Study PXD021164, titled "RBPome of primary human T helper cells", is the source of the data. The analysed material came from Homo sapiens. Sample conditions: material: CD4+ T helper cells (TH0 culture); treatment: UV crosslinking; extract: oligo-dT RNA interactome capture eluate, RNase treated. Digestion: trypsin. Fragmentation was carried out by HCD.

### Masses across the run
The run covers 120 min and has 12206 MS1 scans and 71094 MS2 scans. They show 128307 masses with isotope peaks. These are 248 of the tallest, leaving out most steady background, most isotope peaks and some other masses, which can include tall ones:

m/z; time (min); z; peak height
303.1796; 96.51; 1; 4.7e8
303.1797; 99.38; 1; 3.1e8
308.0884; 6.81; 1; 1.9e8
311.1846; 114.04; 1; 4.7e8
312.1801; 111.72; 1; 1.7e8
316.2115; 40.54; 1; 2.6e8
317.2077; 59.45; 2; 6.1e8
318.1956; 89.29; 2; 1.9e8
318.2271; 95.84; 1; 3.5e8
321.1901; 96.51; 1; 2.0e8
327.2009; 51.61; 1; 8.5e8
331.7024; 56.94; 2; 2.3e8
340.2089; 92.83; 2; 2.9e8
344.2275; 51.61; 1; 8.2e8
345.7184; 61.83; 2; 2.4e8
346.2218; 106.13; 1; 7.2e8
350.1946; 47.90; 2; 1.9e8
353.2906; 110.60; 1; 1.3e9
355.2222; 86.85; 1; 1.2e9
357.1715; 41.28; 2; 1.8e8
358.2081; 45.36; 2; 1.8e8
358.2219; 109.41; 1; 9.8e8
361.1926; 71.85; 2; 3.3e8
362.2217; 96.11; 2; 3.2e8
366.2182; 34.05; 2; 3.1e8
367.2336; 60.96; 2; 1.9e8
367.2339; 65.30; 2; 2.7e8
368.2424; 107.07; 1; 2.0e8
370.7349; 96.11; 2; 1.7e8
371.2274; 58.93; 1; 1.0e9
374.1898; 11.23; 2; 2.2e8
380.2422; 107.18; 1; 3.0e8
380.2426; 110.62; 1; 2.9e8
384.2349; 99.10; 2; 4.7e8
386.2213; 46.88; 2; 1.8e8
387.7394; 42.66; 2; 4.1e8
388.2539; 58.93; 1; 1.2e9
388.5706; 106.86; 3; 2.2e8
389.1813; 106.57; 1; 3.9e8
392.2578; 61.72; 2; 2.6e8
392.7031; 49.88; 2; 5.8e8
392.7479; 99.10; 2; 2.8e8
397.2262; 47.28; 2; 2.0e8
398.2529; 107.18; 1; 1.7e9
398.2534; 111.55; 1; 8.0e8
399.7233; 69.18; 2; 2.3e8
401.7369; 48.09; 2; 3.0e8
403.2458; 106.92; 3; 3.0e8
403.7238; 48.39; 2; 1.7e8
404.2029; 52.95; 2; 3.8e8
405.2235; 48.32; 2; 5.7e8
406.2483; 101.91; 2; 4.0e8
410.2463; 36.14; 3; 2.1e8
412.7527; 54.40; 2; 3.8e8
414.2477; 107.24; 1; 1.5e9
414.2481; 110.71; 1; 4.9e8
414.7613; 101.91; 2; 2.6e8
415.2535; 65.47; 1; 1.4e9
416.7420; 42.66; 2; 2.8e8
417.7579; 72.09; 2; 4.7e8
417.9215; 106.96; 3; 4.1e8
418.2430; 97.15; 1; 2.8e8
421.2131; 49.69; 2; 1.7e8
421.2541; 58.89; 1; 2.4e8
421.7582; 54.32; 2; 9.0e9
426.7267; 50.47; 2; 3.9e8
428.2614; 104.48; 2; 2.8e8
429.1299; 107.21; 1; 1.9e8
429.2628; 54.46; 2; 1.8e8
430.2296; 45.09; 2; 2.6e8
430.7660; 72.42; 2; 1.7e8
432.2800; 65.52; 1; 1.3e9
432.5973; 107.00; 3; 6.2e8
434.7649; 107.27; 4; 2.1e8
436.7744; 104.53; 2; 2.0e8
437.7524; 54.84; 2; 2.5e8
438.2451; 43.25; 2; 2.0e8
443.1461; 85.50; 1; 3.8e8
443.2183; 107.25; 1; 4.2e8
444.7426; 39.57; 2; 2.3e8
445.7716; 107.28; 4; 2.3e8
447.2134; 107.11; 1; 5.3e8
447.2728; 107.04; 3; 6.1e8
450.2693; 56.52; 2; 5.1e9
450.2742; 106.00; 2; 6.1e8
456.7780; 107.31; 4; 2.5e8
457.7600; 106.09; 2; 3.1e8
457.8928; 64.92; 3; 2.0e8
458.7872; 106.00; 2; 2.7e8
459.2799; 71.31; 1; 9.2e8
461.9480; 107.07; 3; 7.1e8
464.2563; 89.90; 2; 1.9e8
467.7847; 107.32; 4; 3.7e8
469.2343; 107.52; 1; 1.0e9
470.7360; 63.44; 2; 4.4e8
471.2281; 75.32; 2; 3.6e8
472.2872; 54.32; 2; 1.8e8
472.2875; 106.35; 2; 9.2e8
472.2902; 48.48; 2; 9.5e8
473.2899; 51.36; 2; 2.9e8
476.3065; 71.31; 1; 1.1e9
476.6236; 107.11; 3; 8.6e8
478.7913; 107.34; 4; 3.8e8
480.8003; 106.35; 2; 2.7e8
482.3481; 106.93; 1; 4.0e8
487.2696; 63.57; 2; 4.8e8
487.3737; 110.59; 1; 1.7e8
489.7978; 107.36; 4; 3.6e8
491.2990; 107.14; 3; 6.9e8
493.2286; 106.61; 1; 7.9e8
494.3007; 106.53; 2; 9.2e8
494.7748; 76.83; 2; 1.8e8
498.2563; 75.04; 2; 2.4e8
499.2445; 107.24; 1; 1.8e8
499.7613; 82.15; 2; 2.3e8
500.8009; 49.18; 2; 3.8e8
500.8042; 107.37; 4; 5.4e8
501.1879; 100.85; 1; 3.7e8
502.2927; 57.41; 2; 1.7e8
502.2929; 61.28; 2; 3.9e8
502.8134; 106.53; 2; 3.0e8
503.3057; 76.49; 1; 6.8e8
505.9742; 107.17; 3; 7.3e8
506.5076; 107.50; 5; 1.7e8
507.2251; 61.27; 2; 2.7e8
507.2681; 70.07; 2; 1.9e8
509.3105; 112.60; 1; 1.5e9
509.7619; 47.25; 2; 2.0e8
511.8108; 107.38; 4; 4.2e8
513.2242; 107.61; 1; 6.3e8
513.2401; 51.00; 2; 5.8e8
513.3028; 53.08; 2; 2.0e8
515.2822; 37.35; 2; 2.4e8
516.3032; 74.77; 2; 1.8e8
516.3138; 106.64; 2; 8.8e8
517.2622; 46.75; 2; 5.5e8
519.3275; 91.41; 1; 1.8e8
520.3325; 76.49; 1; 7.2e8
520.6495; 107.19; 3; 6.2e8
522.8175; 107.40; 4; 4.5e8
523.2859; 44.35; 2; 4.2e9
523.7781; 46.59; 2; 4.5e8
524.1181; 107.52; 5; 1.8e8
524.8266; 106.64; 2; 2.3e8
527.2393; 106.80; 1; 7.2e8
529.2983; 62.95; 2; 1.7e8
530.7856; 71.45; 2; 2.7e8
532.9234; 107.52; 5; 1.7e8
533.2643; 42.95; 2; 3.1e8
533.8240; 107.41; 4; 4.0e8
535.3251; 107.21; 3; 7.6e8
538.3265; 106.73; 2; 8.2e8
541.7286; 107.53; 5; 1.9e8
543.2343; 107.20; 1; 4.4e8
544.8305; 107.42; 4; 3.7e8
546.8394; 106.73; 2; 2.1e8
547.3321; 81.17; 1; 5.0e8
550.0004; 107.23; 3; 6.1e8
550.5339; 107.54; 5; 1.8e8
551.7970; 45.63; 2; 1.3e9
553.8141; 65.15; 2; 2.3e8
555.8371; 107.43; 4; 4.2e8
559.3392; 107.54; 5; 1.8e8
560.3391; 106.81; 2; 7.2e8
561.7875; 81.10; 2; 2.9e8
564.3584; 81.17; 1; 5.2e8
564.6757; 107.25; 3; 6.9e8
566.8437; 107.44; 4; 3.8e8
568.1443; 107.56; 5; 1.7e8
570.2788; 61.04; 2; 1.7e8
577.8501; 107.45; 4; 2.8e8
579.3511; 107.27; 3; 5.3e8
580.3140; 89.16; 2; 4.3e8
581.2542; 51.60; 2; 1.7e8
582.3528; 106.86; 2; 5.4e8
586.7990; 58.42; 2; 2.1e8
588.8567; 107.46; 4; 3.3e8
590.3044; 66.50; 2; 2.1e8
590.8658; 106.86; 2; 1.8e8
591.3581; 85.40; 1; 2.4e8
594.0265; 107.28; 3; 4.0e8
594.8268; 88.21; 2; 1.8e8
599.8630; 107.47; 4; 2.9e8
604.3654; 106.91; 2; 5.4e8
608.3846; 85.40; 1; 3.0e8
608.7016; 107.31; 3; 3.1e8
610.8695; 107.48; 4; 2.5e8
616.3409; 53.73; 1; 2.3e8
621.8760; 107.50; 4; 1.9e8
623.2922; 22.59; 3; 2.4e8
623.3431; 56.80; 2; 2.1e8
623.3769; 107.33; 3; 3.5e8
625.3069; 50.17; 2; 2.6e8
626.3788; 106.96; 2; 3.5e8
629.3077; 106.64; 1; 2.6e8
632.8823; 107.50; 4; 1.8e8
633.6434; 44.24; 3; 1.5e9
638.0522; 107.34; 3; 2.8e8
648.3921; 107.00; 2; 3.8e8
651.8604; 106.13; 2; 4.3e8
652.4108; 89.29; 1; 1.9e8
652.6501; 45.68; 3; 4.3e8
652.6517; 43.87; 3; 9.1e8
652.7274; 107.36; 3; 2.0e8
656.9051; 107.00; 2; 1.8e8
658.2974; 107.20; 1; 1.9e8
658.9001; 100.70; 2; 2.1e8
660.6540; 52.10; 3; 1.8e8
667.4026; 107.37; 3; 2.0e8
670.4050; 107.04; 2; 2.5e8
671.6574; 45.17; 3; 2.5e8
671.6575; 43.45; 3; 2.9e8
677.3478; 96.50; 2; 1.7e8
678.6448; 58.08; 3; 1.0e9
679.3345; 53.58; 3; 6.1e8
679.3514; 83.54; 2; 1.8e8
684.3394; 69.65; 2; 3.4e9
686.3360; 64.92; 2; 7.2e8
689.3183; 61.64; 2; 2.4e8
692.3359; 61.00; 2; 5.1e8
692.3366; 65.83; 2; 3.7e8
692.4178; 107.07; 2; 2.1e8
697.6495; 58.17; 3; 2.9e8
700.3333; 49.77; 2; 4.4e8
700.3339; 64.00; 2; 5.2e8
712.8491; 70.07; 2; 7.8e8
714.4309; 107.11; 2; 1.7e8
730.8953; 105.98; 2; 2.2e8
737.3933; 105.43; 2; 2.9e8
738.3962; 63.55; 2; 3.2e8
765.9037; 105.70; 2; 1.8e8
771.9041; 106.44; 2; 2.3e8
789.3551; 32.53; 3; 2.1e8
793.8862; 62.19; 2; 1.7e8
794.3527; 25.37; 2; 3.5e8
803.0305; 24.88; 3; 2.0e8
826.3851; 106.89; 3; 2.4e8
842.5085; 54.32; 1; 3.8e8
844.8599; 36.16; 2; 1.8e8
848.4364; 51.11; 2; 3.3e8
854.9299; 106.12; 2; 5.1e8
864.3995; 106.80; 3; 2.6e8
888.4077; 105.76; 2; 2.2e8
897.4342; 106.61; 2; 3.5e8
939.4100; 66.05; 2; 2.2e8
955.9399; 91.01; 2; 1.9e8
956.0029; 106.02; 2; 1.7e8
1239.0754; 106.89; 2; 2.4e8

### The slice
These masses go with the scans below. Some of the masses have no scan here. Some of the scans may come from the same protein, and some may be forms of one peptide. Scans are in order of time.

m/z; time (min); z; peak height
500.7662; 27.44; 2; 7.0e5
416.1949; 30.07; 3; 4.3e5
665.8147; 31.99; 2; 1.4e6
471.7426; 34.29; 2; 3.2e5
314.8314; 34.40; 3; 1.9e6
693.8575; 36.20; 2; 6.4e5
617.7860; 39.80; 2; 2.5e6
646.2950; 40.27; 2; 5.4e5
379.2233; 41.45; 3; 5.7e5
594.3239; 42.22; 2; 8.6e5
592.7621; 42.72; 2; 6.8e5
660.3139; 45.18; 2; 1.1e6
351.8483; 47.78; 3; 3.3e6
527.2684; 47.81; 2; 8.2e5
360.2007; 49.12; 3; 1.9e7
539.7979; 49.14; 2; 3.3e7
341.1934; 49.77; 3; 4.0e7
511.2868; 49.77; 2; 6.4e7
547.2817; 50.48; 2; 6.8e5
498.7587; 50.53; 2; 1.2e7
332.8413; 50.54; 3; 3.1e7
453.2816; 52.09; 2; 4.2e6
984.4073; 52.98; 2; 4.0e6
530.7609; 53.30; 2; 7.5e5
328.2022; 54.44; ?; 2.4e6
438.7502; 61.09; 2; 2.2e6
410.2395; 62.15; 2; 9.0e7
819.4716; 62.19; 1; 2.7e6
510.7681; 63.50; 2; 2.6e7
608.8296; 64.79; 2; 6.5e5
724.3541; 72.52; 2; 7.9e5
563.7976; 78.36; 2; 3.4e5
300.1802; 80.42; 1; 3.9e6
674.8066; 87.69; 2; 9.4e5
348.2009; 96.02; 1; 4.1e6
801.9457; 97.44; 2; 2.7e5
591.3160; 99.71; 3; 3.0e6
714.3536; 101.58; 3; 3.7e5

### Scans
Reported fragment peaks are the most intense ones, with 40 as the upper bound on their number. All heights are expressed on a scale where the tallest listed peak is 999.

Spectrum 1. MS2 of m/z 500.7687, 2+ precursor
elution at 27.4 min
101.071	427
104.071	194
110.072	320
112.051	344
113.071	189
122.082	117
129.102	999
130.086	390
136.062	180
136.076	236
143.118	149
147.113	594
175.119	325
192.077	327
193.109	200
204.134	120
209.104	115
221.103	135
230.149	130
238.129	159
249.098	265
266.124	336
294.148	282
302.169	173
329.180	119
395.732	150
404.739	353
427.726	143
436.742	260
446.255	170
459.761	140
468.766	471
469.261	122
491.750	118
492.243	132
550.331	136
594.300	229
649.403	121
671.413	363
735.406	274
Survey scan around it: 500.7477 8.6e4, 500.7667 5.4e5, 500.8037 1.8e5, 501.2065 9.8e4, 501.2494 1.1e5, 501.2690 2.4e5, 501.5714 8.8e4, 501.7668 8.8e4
Putative peptide: AH[+57.0215]SIQIM[+15.9949]K
Confidence: 0.20
Could also be: [+57.0215]-AHSIQIM[+15.9949]K (prob. 0.15); none of these (prob. 0.65)
Fragment matches, assuming the first:
101.071  imm(Q)
110.072  imm(H)
129.102  y1-H2O
130.086  y1-NH3
147.113  y1
230.149  y2-CH4SO
238.129  a2
266.124  b2
294.148  y2
329.180  SIQ internal
468.766  prec-CH4SO^2
594.300  b5
671.413  y6-CH4SO
735.406  y6

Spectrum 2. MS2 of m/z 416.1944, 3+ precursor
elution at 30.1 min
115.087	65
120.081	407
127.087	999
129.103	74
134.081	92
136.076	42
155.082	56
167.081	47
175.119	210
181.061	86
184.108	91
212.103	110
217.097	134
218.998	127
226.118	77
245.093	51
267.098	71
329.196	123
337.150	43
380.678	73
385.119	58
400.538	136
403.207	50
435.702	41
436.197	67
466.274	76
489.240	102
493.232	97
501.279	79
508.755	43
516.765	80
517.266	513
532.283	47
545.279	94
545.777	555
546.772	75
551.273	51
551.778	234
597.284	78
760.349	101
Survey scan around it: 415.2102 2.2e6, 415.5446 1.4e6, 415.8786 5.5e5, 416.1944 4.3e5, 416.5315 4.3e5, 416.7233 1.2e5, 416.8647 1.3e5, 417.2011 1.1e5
Putative peptide: FNPQYH[+57.0215]NNR
Confidence: 0.90
Fragment matches:
120.081  imm(F)
136.076  imm(Y)
175.119  y1
245.093  b2-NH3
380.678  y5^2
403.207  y3
436.197  y6-NH3^2
493.232  y7^2
597.284  y4
760.349  y5

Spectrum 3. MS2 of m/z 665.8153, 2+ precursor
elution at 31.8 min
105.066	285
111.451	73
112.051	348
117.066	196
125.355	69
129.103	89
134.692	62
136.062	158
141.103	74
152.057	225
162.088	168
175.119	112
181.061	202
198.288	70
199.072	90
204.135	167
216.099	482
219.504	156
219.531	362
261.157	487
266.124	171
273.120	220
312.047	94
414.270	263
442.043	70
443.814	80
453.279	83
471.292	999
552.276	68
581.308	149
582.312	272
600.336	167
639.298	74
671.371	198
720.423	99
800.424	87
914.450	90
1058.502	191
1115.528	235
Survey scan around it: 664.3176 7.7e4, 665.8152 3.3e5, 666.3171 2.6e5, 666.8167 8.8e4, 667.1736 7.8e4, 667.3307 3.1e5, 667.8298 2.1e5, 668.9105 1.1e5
Putative peptide: SQGSGNEAE[+57.0215]PLGK
Confidence: 0.30
Could also be: SQGSGNEAEPLGK[+57.0215] (prob. 0.20); none of these (prob. 0.50)
Fragment matches, assuming the first:
129.103  y1-H2O
199.072  b2-NH3
204.135  y2
216.099  b2
273.120  b3
414.270  y4
600.336  y5
671.371  y6
800.424  y7
914.450  y8
1058.502  y10
1115.528  y11

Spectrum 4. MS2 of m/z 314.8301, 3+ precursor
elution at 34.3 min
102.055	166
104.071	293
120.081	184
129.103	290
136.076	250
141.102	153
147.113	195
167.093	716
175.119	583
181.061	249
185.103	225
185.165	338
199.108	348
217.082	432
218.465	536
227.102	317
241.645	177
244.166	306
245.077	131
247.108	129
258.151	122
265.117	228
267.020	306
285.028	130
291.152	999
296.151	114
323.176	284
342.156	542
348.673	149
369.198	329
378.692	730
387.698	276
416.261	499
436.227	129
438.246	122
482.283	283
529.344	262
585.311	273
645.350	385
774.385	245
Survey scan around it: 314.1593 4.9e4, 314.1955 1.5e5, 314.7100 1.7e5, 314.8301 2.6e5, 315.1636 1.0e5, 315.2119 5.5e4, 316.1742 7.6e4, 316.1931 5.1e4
Putative peptide: APEYLH[+57.0215]R
Confidence: 0.90
Fragment matches:
102.055  imm(E)
136.076  imm(Y)
141.102  a2
175.119  y1
185.103  y2^2
241.645  y3^2
291.152  y6^3
323.176  y4^2
369.198  y2
378.692  y5-H2O^2
387.698  y5^2
436.227  y6^2
482.283  y3
645.350  y4
774.385  y5

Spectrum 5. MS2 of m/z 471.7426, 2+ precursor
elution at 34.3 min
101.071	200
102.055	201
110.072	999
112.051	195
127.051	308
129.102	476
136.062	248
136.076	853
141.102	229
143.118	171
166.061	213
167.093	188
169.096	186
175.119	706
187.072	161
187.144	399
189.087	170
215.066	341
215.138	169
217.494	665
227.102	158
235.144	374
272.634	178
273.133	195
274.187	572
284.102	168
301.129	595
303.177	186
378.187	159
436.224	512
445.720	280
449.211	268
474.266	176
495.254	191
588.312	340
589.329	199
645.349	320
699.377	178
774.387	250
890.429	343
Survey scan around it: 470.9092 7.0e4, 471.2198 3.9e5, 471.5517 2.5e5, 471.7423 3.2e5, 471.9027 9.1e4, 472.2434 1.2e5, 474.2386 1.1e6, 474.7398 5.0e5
Same neutral mass as scan 4, in a different charge state and at about the same time. Recurring here: that scan's y1, y4, y5 and y6^2.
Putative peptide: APEYLH[+57.0215]R
Confidence: 0.55
Could also be: none of these (prob. 0.45)
Fragment matches:
102.055  imm(E)
110.072  imm(H)
136.076  imm(Y)
141.102  a2
169.096  b2
175.119  y1
436.224  y6^2
645.349  y4
774.387  y5

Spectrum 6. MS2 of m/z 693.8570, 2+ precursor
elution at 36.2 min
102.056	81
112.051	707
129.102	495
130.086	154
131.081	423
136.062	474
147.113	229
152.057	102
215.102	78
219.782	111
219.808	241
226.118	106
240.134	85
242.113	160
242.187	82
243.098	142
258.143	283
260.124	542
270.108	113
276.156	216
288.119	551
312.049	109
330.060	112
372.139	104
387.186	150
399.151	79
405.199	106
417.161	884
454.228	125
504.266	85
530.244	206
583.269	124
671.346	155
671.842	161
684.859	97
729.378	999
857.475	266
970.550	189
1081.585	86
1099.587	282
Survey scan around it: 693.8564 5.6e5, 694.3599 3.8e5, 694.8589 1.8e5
Putative peptide: [+57.0215]-TEELKPQVEEK
Confidence: 0.35
Could also be: TE[+57.0215]ELKPQVEEK (prob. 0.35); none of these (prob. 0.30)
Fragment matches, assuming the first:
102.056  imm(E)
129.102  y1-H2O
130.086  y1-NH3
131.081  a1
147.113  y1
226.118  PQ internal
242.187  LK internal
258.143  y2-H2O
260.124  a2
270.108  b2-H2O
276.156  y2
288.119  b2
387.186  y3-H2O
399.151  b3-H2O
405.199  y3
417.161  b3
454.228  PQVE internal
504.266  y4
530.244  b4
583.269  PQVEE internal
684.859  prec-H2O^2
729.378  y6
857.475  y7
970.550  y8
1081.585  y9-H2O
1099.587  y9

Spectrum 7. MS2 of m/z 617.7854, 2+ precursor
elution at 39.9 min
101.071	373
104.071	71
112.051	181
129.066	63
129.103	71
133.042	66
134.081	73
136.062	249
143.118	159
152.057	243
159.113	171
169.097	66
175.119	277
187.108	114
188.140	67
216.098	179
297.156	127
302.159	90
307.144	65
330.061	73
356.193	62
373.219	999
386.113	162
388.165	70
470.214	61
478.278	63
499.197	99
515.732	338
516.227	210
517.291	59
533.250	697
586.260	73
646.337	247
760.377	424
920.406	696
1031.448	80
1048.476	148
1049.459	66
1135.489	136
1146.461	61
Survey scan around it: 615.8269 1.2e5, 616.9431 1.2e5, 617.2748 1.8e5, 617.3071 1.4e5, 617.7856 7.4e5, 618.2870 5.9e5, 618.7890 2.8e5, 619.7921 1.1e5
Putative peptide: VSQC[+57.0215]NLC[+57.0215]PTR
Confidence: 0.99
Fragment matches:
101.071  imm(Q)
133.042  imm(C(cam))
159.113  a2
169.097  b2-H2O
175.119  y1
187.108  b2
216.098  SQ internal
297.156  b3-H2O
356.193  y3-NH3
373.219  y3
388.165  C[+57.0215]NL internal
515.732  y8-H2O^2
516.227  y4-NH3
533.250  y4
646.337  y5
760.377  y6
920.406  y7
1031.448  y8-NH3
1048.476  y8
1135.489  y9

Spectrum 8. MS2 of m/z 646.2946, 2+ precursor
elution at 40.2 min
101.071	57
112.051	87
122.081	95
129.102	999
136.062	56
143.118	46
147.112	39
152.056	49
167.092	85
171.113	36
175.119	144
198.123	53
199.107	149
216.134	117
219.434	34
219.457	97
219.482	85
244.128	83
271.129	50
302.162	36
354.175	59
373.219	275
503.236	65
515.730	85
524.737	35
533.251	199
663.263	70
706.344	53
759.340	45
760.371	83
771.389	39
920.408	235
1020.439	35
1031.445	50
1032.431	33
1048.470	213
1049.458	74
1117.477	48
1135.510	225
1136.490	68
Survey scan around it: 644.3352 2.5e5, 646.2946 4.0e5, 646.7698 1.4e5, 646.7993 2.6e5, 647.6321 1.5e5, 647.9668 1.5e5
Relative to scan 7, the neutral mass is about 57.02 Da heavier. Recurring here: that scan's y1, y3, y4, y6, y7 and y8. Shifted by that mass: that scan's b2 to 244.128.
Putative peptide: [+57.0215]-VSQC[+57.0215]NLC[+57.0215]PTR
Confidence: 0.70
Could also be: none of these (prob. 0.30)
Fragment matches:
101.071  imm(Q)
129.102  a1
171.113  PT-CO internal
175.119  y1
199.107  PT internal
216.134  a2
244.128  b2
354.175  b3-H2O
373.219  y3
515.730  y8-H2O^2
524.737  y8^2
533.251  y4
759.340  b6
760.371  y6
920.408  y7
1031.445  y8-NH3
1048.470  y8
1117.477  b9

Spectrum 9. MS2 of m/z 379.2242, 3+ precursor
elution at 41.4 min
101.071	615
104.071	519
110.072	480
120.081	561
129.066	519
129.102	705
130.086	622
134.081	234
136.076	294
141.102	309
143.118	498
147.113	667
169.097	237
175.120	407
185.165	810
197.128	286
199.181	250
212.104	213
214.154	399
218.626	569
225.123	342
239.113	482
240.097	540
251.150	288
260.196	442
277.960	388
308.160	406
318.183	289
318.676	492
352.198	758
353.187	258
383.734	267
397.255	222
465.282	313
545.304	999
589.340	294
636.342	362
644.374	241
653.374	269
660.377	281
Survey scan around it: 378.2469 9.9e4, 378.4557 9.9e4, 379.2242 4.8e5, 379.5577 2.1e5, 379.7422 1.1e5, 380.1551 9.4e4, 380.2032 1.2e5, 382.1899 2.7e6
Putative peptide: QQLLQQHIK
Confidence: 0.99
Fragment matches:
101.071  a1
110.072  imm(H)
129.102  y1-H2O
130.086  y1-NH3
147.113  y1
239.113  b2-H2O
240.097  b2-NH3
260.196  y2
318.676  y5-NH3^2
352.198  b3-H2O
353.187  b3-NH3
383.734  y6^2
397.255  y3
465.282  b4-H2O
636.342  y5-NH3
653.374  y5

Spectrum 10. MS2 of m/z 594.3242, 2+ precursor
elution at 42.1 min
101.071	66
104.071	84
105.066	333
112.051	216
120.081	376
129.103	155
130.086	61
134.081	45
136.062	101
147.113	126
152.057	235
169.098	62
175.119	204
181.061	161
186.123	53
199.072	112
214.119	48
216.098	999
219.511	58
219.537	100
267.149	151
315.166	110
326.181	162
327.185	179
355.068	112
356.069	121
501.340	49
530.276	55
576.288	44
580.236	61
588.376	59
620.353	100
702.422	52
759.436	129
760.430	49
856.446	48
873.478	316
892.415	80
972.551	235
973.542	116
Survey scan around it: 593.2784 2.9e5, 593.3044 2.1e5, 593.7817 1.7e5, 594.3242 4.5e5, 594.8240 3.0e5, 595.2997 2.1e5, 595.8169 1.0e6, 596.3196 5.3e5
Putative peptide: SQVNGNSGALIK
Confidence: 0.99
Fragment matches:
101.071  imm(Q)
129.103  y1-H2O
130.086  y1-NH3
147.113  y1
199.072  b2-NH3
216.098  b2
315.166  b3
501.340  y5
588.376  y6
702.422  y7
759.436  y8
856.446  y9-NH3
873.478  y9
972.551  y10

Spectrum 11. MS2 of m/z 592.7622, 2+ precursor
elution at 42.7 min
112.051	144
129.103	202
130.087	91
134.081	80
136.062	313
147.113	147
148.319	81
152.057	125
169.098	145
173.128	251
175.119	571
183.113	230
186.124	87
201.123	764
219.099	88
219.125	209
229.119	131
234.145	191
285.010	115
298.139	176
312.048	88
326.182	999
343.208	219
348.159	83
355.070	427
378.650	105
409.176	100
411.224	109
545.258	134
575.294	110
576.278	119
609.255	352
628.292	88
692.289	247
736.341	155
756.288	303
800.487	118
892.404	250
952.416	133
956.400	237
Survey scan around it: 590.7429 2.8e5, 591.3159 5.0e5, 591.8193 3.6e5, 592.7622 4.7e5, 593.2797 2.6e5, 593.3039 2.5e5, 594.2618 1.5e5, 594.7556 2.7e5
Putative peptide: EVSLM[+15.9949]AEM[+15.9949]DK
Confidence: 0.99
Fragment matches:
129.103  y1-H2O
130.087  y1-NH3
147.113  y1
201.123  a2
229.119  b2
298.139  b3-H2O
348.159  SLM[+15.9949] internal
378.650  y6^2
409.176  y3
411.224  b4-H2O
545.258  y5-CH4SO
576.278  b5
609.255  y5
692.289  y6-CH4SO
756.288  y6
892.404  y8-CH4SO
956.400  y8

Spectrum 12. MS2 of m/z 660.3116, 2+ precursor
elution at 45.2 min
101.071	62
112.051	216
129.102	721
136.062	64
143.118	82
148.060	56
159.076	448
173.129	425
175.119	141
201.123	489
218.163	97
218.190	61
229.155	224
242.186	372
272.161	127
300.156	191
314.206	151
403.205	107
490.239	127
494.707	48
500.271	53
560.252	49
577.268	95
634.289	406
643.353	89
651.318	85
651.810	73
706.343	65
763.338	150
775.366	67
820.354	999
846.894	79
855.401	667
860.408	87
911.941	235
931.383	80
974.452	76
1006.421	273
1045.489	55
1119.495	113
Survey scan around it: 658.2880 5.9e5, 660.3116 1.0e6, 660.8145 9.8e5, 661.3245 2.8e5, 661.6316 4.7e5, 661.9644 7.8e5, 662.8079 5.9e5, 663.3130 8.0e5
Putative peptide: SLLE[+57.0215]GEGSSGGGGR
Confidence: 0.90
Fragment matches:
173.129  a2
175.119  y1
201.123  b2
272.161  LE[+57.0215]-CO internal
300.156  LE[+57.0215] internal
314.206  b3
403.205  y5
490.239  y6
494.707  y11-H2O^2
500.271  b4
560.252  y12^2
577.268  y7
634.289  y8
763.338  y9
820.354  y10
974.452  b10
1006.421  y11
1119.495  y12

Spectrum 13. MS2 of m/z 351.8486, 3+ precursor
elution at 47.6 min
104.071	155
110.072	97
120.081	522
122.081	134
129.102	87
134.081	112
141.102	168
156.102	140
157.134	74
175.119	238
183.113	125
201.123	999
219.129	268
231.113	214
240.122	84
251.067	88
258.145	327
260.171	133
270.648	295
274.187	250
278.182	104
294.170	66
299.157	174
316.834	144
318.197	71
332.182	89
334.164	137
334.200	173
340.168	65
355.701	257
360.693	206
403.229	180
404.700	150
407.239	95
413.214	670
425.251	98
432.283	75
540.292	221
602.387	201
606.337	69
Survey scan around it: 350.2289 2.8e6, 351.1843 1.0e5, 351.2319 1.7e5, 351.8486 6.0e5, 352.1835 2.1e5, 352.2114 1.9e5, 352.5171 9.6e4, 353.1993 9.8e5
Putative peptide: DIDIH[+57.0215]EVR
Confidence: 0.30
Could also be: DID[+57.0215]IHEVR (prob. 0.20); none of these (prob. 0.50)
Fragment matches, assuming the first:
110.072  imm(H)
175.119  y1
201.123  a2
274.187  y2
299.157  y4^2
355.701  y5^2
403.229  y3
404.700  y6-NH3^2
413.214  y6^2

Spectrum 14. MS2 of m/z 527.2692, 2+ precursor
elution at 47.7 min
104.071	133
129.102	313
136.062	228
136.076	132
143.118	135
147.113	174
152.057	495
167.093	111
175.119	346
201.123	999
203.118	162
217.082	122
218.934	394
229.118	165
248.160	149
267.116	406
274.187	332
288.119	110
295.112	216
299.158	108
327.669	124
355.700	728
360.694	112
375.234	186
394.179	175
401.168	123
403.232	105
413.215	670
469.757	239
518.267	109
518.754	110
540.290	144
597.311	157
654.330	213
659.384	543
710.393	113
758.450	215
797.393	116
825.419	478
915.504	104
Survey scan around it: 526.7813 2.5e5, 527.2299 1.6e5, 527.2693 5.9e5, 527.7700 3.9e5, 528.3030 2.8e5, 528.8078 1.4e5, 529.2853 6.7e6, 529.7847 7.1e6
Putative peptide: unassigned

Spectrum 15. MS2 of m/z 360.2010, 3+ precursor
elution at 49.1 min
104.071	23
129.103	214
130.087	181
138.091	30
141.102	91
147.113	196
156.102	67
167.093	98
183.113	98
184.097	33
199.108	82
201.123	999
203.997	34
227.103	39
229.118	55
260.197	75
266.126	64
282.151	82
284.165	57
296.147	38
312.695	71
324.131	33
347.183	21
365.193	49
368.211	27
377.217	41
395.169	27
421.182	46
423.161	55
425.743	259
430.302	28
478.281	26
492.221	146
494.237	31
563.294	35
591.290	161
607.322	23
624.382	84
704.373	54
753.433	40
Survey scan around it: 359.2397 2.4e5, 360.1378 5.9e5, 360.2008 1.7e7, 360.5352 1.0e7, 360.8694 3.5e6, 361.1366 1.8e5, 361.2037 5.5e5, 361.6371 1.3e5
Putative peptide: DLPEH[+57.0215]AVLK
Confidence: 0.90
Fragment matches:
129.103  y1-H2O
130.087  y1-NH3
147.113  y1
199.108  PE-CO internal
201.123  a2
227.103  PE internal
229.118  b2
260.197  y2
266.126  H[+57.0215]A internal
284.165  y7^3
312.695  y5^2
324.131  EH[+57.0215] internal
365.193  H[+57.0215]AV internal
368.211  y6-H2O^2
377.217  y6^2
395.169  EH[+57.0215]A internal
421.182  PEH[+57.0215] internal
425.743  y7^2
430.302  y4
478.281  H[+57.0215]AVL internal
492.221  PEH[+57.0215]A internal
494.237  EH[+57.0215]AV internal
591.290  PEH[+57.0215]AV internal
624.382  y5
704.373  PEH[+57.0215]AVL internal
753.433  y6

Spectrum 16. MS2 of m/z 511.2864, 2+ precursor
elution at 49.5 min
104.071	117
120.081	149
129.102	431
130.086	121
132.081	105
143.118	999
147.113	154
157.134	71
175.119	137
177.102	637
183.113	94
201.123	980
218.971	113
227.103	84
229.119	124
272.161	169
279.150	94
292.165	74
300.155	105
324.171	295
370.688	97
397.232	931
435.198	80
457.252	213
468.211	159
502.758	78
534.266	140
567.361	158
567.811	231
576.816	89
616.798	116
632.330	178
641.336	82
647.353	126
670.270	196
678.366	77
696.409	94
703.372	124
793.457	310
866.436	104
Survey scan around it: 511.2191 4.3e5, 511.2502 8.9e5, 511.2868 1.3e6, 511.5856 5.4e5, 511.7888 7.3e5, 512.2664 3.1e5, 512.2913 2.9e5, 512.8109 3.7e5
Relative to scan 15, the neutral mass is about 57.02 Da lighter. The peaks in common include scan 15's b2 and y1. Shifted by that mass, divided by the ion's charge: scan 15's y5 to 567.361, y6 to 696.409, y7^2 to 397.232.
Putative peptide: DLPEHAVLK
Confidence: 0.99
Fragment matches:
129.102  y1-H2O
130.086  y1-NH3
147.113  y1
201.123  a2
229.119  b2
397.232  y7^2
435.198  PEHA internal
534.266  PEHAV internal
567.361  y5
647.353  PEHAVL internal
696.409  y6
793.457  y7

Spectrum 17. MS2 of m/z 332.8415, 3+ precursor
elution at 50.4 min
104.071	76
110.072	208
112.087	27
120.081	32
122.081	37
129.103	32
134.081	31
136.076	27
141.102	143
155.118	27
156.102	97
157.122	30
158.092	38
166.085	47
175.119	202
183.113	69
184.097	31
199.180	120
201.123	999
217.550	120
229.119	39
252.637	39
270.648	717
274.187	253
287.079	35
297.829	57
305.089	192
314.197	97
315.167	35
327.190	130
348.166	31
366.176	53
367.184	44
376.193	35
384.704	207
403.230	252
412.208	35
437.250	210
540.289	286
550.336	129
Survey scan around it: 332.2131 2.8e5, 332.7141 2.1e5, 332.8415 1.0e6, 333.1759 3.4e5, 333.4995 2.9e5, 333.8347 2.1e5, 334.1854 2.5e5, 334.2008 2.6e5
Putative peptide: DIDIHEVR
Confidence: 0.99
Fragment matches:
110.072  imm(H)
112.087  imm(R-NH3)
158.092  y1-NH3
175.119  y1
201.123  a2
229.119  b2
270.648  y4^2
274.187  y2
327.190  y5^2
366.176  DIH internal
376.193  y6-NH3^2
384.704  y6^2
403.230  y3
540.289  y4

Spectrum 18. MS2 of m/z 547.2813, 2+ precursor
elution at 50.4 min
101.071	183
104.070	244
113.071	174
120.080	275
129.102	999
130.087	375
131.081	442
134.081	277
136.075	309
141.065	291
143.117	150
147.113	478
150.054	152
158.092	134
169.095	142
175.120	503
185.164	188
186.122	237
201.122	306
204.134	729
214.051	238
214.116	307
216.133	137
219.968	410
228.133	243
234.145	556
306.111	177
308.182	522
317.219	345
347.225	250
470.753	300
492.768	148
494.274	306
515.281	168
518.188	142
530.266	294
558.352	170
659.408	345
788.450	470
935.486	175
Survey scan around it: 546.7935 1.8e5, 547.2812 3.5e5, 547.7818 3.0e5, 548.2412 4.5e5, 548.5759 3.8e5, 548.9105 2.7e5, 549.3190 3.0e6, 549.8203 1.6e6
Putative peptide: [+57.0215]-TM[+15.9949]ETLQLGK
Confidence: 0.85
Could also be: none of these (prob. 0.15)
Fragment matches:
101.071  imm(Q)
129.102  y1-H2O
130.087  y1-NH3
131.081  a1
147.113  y1
186.122  y2-H2O
204.134  y2
306.111  b2
317.219  y3
515.281  prec-CH4SO^2
518.188  b4-H2O
659.408  y6
788.450  y7
935.486  y8

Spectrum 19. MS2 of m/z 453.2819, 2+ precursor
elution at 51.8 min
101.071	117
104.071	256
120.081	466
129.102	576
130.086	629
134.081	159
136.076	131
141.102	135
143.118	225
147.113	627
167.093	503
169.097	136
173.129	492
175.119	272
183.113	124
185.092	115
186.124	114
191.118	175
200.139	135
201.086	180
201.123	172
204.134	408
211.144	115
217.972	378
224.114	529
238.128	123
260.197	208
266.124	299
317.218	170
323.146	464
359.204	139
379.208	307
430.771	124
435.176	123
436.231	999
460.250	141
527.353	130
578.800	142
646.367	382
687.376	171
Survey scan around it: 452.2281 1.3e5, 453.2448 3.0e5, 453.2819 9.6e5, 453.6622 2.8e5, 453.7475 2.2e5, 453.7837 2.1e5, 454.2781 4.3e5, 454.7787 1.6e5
Putative peptide: no peptide assigned

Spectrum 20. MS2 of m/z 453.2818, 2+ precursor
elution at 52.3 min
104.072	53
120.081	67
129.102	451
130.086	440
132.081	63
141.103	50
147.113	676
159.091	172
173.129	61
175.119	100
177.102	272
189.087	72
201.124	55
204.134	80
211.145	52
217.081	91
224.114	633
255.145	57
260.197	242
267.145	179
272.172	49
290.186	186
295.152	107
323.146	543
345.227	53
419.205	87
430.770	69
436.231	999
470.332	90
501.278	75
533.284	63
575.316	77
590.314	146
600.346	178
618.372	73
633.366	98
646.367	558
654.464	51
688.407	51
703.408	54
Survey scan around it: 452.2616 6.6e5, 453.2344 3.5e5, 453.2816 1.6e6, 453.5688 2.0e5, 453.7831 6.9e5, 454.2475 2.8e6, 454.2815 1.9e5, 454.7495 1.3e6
Putative peptide: QH[+57.0215]LPLIK
Confidence: 0.30
Could also be: [+57.0215]-QHLPLIK (prob. 0.25); none of these (prob. 0.45)
Fragment matches, assuming the first:
129.102  y1-H2O
130.086  y1-NH3
147.113  y1
211.145  LP internal
260.197  y2
267.145  b4^2
295.152  a2
323.146  b2
419.205  b3-NH3
436.231  b3
470.332  y4
533.284  b4
618.372  a5
646.367  b5

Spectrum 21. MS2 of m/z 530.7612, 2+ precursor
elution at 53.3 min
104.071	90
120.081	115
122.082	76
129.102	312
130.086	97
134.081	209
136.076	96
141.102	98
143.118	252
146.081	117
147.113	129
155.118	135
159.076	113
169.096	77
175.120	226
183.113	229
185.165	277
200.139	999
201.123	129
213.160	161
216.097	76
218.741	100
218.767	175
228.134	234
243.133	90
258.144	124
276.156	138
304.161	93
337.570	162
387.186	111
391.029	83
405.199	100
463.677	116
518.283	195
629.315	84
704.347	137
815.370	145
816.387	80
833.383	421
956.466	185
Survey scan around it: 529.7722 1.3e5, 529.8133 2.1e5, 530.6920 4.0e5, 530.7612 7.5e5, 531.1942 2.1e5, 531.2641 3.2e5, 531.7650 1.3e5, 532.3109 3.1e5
Putative peptide: NLEE[+57.0215]LEEK
Confidence: 0.75
Could also be: NLE[+57.0215]ELEEK (prob. 0.10)
Fragment matches, assuming the first:
129.102  y1-H2O
130.086  y1-NH3
147.113  y1
200.139  a2
228.134  b2
243.133  LE internal
258.144  y2-H2O
276.156  y2
387.186  y3-H2O
405.199  y3
518.283  y4
704.347  y5
833.383  y6

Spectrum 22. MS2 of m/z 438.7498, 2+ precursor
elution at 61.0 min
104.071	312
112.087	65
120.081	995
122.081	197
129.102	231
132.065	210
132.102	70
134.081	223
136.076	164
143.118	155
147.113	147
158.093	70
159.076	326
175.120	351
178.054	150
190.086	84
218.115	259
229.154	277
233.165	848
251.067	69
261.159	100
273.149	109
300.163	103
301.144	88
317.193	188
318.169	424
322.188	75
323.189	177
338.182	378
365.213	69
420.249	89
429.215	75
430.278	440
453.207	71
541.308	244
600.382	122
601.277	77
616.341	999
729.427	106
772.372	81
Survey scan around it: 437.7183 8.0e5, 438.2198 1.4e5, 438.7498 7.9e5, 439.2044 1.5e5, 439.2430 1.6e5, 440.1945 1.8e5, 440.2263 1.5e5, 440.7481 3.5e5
Putative peptide: FIE[+57.0215]IAAR
Confidence: 0.90
Fragment matches:
112.087  imm(R-NH3)
120.081  imm(F)
158.093  y1-NH3
175.120  y1
233.165  a2
261.159  b2
300.163  y3-NH3
317.193  y3
365.213  y6^2
429.215  b3-H2O
430.278  y4
616.341  y5
729.427  y6

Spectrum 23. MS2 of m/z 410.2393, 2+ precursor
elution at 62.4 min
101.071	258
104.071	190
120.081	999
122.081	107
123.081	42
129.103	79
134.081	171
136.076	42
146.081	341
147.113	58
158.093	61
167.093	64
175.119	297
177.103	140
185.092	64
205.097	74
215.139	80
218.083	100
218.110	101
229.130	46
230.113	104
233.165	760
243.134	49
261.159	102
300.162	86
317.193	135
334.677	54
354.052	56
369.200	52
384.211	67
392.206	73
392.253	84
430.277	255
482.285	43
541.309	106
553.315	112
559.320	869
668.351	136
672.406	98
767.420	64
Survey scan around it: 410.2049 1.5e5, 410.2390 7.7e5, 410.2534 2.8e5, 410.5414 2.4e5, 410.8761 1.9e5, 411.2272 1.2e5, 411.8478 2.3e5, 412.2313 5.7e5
Compared with scan 22, the neutral mass is about 57.02 Da lighter. Shared peaks include that scan's b2, y1, y3 and y4. Shifted by that mass: scan 22's y5 to 559.320, y6 to 672.406.
Putative peptide: FIEIAAR
Confidence: 0.98
Fragment matches:
120.081  imm(F)
158.093  y1-NH3
175.119  y1
215.139  IE-CO internal
229.130  y2-NH3
233.165  a2
243.134  IE internal
261.159  b2
317.193  y3
430.277  y4
541.309  y5-H2O
559.320  y5
672.406  y6

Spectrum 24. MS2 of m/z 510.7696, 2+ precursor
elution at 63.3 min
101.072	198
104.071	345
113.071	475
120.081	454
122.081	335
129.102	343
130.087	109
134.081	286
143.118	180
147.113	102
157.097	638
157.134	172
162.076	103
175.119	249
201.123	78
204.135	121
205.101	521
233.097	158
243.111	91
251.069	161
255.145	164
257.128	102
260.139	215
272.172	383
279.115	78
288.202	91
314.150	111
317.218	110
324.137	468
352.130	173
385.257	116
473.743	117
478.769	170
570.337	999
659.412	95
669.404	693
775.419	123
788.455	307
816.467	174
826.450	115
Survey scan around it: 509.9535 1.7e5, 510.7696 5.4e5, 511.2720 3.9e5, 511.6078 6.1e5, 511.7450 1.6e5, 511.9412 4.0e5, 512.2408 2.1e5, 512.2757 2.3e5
Against scan 18, the neutral mass is about 73.02 Da lighter. Shared peaks include that scan's y1, y2, y3, y6 and y7.
Putative peptide: TMETLQLGK
Confidence: 0.90
Fragment matches:
101.072  imm(Q)
129.102  y1-H2O
130.087  y1-NH3
147.113  y1
204.135  y2
205.101  a2
233.097  b2
317.218  y3
659.412  y6
788.455  y7

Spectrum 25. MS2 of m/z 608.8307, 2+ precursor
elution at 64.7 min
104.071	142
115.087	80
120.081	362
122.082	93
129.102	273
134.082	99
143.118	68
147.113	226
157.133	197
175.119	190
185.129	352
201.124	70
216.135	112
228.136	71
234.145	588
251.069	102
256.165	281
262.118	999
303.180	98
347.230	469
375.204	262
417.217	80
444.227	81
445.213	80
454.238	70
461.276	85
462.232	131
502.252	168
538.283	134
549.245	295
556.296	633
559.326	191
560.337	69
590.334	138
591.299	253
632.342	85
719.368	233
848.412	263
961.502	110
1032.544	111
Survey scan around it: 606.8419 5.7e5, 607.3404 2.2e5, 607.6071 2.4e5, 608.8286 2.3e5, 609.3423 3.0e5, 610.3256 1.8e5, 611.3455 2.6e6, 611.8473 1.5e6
Putative peptide: LAALESSIEQR
Confidence: 0.99
Fragment matches:
157.133  a2
175.119  y1
185.129  b2
256.165  b3
303.180  y2
632.342  y5
719.368  y6
848.412  y7
961.502  y8
1032.544  y9

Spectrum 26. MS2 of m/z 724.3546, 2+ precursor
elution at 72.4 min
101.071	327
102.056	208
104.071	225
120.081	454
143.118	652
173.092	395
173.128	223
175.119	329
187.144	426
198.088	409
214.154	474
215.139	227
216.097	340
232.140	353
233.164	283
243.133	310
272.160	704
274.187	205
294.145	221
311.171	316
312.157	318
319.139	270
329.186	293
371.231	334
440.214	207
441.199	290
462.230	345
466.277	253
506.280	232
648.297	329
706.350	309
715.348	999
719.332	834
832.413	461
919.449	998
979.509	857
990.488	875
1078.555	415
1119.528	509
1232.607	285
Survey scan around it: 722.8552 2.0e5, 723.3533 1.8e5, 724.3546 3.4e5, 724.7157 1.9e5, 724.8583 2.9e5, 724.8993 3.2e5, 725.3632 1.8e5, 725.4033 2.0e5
Putative peptide: QSLEASLAE[+57.0215]TEGR
Confidence: 0.85
Could also be: none of these (prob. 0.15)
Fragment matches:
101.071  a1
102.056  imm(E)
175.119  y1
198.088  b2-H2O
215.139  LE-CO internal
216.097  b2
232.140  y2
243.133  LE internal
272.160  ASL internal
311.171  b3-H2O
312.157  b3-NH3
329.186  b3
440.214  b4-H2O
441.199  b4-NH3
462.230  y4
648.297  y5
715.348  prec-H2O^2
719.332  y6
832.413  y7
919.449  y8
990.488  y9
1119.528  y10
1232.607  y11

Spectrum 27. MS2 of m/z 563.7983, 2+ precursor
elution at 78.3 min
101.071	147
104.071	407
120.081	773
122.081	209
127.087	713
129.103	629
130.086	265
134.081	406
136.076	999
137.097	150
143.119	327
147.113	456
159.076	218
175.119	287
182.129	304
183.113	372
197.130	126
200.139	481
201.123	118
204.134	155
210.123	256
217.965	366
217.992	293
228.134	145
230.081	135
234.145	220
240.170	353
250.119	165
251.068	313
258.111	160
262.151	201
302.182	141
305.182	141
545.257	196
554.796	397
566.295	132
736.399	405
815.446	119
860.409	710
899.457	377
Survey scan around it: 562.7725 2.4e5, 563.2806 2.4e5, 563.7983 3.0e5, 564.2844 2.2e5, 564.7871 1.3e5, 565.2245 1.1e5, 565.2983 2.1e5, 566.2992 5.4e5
Putative peptide: QVYGLNFASK
Confidence: 0.99
Fragment matches:
101.071  a1
120.081  imm(F)
129.103  y1-H2O
130.086  y1-NH3
136.076  imm(Y)
147.113  y1
159.076  AS internal
200.139  a2
210.123  b2-H2O
228.134  b2
234.145  y2
305.182  y3
554.796  prec-H2O^2
566.295  y5
736.399  y7
899.457  y8

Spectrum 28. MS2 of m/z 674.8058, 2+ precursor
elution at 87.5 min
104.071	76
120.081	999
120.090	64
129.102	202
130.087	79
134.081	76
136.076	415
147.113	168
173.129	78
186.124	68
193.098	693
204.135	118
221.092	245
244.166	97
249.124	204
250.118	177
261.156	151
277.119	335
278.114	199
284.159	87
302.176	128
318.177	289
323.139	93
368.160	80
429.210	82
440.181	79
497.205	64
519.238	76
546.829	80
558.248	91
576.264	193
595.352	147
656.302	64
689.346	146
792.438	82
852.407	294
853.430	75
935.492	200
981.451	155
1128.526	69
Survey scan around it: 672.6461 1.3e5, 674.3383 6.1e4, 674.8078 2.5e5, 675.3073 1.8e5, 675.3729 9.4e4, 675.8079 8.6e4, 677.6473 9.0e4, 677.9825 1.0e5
Putative peptide: GYFEYIEE[+57.0215]NK
Confidence: 0.65
Could also be: GYFEYIE[+57.0215]ENK (prob. 0.05); none of these (prob. 0.30)
Fragment matches, assuming the first:
120.081  imm(F)
129.102  y1-H2O
130.087  y1-NH3
136.076  imm(Y)
147.113  y1
193.098  a2
221.092  b2
249.124  FE-CO internal
261.156  y2
277.119  FE internal
368.160  b3
429.210  y3-H2O
440.181  YFE internal
497.205  b4
558.248  y4-H2O
576.264  y4
689.346  y5
852.407  y6
981.451  y7
1128.526  y8

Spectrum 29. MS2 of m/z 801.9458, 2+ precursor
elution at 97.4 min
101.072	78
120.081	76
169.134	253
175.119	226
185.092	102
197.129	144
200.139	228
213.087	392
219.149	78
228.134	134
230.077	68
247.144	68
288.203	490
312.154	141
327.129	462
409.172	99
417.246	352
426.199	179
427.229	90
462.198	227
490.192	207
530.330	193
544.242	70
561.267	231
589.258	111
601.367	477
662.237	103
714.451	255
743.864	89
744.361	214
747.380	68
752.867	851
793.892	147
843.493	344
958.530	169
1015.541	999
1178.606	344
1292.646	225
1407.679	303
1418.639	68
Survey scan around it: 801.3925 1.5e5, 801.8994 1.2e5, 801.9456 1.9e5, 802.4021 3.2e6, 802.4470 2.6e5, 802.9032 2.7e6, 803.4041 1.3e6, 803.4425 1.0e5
Putative peptide: no reliable match

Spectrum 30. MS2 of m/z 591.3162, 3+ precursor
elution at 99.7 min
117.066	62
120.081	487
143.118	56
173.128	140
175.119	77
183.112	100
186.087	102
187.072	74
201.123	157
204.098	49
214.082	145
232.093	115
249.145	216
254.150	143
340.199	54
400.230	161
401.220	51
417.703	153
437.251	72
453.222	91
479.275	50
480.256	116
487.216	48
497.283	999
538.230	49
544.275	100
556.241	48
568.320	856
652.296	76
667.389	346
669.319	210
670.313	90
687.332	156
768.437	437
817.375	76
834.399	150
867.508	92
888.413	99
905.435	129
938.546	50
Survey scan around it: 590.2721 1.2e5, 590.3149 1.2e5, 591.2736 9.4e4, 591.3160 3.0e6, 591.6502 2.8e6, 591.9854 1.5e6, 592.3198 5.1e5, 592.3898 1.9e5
Putative peptide: [+57.0215]-SSGPTSLFAVTVAPPGAR
Confidence: 0.50
Could also be: none of these (prob. 0.50)
Fragment matches:
117.066  a1
120.081  imm(F)
173.128  SL-CO internal
175.119  y1
183.112  SL-H2O internal
201.123  SL internal
204.098  a2
214.082  b2-H2O
232.093  b2
249.145  y5^2
400.230  y4
480.256  y5-NH3
487.216  b5
497.283  y5
556.241  b6-H2O
568.320  y6
667.389  y7
669.319  b7-H2O
687.332  b7
768.437  y8
834.399  b8
867.508  y9
905.435  b9
938.546  y10

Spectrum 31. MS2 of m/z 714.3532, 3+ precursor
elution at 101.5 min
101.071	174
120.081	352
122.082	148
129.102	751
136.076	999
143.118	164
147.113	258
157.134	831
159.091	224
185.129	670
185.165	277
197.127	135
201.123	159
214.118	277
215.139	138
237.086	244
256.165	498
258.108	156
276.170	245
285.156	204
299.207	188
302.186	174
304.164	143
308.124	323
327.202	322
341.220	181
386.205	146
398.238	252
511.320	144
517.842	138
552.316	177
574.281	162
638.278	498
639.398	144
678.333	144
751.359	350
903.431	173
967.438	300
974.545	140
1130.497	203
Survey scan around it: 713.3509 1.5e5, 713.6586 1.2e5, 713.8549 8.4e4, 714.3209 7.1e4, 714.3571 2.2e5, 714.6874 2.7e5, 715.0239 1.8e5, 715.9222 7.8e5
Putative peptide: ALAAALATAQEYSEISM[+15.9949]EQK
Confidence: 0.99
Fragment matches:
101.071  imm(Q)
129.102  y1-H2O
136.076  imm(Y)
147.113  y1
157.134  a2
185.129  b2
201.123  IS internal
214.118  AAA internal
256.165  b3
258.108  QE internal
299.207  a4
327.202  b4
386.205  y3-H2O
398.238  b5
511.320  b6
574.281  y5-CH4SO
638.278  y5
751.359  y6
967.438  y8
1130.497  y9

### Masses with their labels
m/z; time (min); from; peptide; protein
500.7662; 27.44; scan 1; AH[+57.0215]SIQIM[+15.9949]K (only a guess); RPL18A, if the peptide is right
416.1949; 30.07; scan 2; FNPQYH[+57.0215]NNR; SPATS2L
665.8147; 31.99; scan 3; SQGSGNEAE[+57.0215]PLGK (only a guess); SPATS2L, if the peptide is right
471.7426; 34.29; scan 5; APEYLH[+57.0215]R (uncertain); G3BP2, if the peptide is right
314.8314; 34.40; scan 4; APEYLH[+57.0215]R; G3BP2
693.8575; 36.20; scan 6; [+57.0215]-TEELKPQVEEK (only a guess); G3BP2, if the peptide is right
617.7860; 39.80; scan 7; VSQC[+57.0215]NLC[+57.0215]PTR; SPATS2L
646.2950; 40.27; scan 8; [+57.0215]-VSQC[+57.0215]NLC[+57.0215]PTR (uncertain); SPATS2L, if the peptide is right
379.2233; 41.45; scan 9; QQLLQQHIK; SECISBP2L
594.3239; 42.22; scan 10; SQVNGNSGALIK; FAM120C
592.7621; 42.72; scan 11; EVSLM[+15.9949]AEM[+15.9949]DK; SPATS2L
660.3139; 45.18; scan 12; SLLE[+57.0215]GEGSSGGGGR; KRT10 (or a close relative), a contaminant
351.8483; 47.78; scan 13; DIDIH[+57.0215]EVR (only a guess); HNRNPU, if the peptide is right
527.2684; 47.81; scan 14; unlabelled; -
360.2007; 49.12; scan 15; DLPEH[+57.0215]AVLK; HNRNPU
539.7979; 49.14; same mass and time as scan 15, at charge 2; DLPEH[+57.0215]AVLK; HNRNPU
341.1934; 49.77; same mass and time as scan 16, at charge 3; DLPEHAVLK; HNRNPU
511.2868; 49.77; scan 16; DLPEHAVLK; HNRNPU
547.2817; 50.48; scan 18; [+57.0215]-TM[+15.9949]ETLQLGK; SECISBP2L
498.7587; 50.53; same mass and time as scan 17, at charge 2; DIDIHEVR; HNRNPU
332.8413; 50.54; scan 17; DIDIHEVR; HNRNPU
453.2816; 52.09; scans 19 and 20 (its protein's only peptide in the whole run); QH[+57.0215]LPLIK (only a guess); FGA, if the peptide is right (rests on one peptide)
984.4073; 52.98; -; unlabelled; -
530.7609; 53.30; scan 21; NLEE[+57.0215]LEEK (site uncertain); G3BP2
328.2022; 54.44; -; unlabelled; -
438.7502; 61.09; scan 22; FIE[+57.0215]IAAR; HNRNPU
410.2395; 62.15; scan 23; FIEIAAR; HNRNPU
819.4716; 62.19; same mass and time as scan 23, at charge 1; FIEIAAR; HNRNPU
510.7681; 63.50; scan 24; TMETLQLGK; SECISBP2L
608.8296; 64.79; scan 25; LAALESSIEQR; SMG1
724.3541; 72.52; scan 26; QSLEASLAE[+57.0215]TEGR; KRT10 (or a close relative), a contaminant
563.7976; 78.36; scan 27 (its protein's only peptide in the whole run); QVYGLNFASK; EVL (rests on one peptide)
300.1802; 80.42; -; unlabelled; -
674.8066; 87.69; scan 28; GYFEYIEE[+57.0215]NK (uncertain); HNRNPU, if the peptide is right
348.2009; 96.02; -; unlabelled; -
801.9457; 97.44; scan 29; unlabelled; -
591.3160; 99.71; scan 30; [+57.0215]-SSGPTSLFAVTVAPPGAR (only a guess); HNRNPU, if the peptide is right
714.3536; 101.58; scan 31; ALAAALATAQEYSEISM[+15.9949]EQK; SECISBP2L

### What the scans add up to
- Scans 2, 7 and 11: 3 peptides of SPATS2-like protein (SPATS2L, Q9NUQ6). These scans cover residues 268-277, 437-445 and 530-539 of its 558 residues. Scans 3 and 8 may belong here too.
- Scans 4 and 21: 2 peptides of Ras GTPase-activating protein-binding protein 2 (G3BP2, Q9UN86). These scans cover residues 26-32 and 217-224 of its 482 residues. Scans 5 and 6 may belong here too.
- Scans 9, 18, 24 and 31: 3 peptides of Selenocysteine insertion sequence-binding protein 2-like (SECISBP2L, Q93073). These scans cover residues 177-185, 451-470 and 1027-1035 of its 1101 residues.
- Scans 12 and 26: 2 peptides of Keratin, type I cytoskeletal 10 (KRT10, P13645), a common contaminant. These scans cover residues 387-399 and 451-464 of its 584 residues.
- Scans 15, 16, 17, 22 and 23: 3 peptides of Heterogeneous nuclear ribonucleoprotein U (HNRNPU, Q00839). These scans cover residues 353-360, 566-572 and 627-635 of its 825 residues. Scans 13, 28 and 30 may belong here too.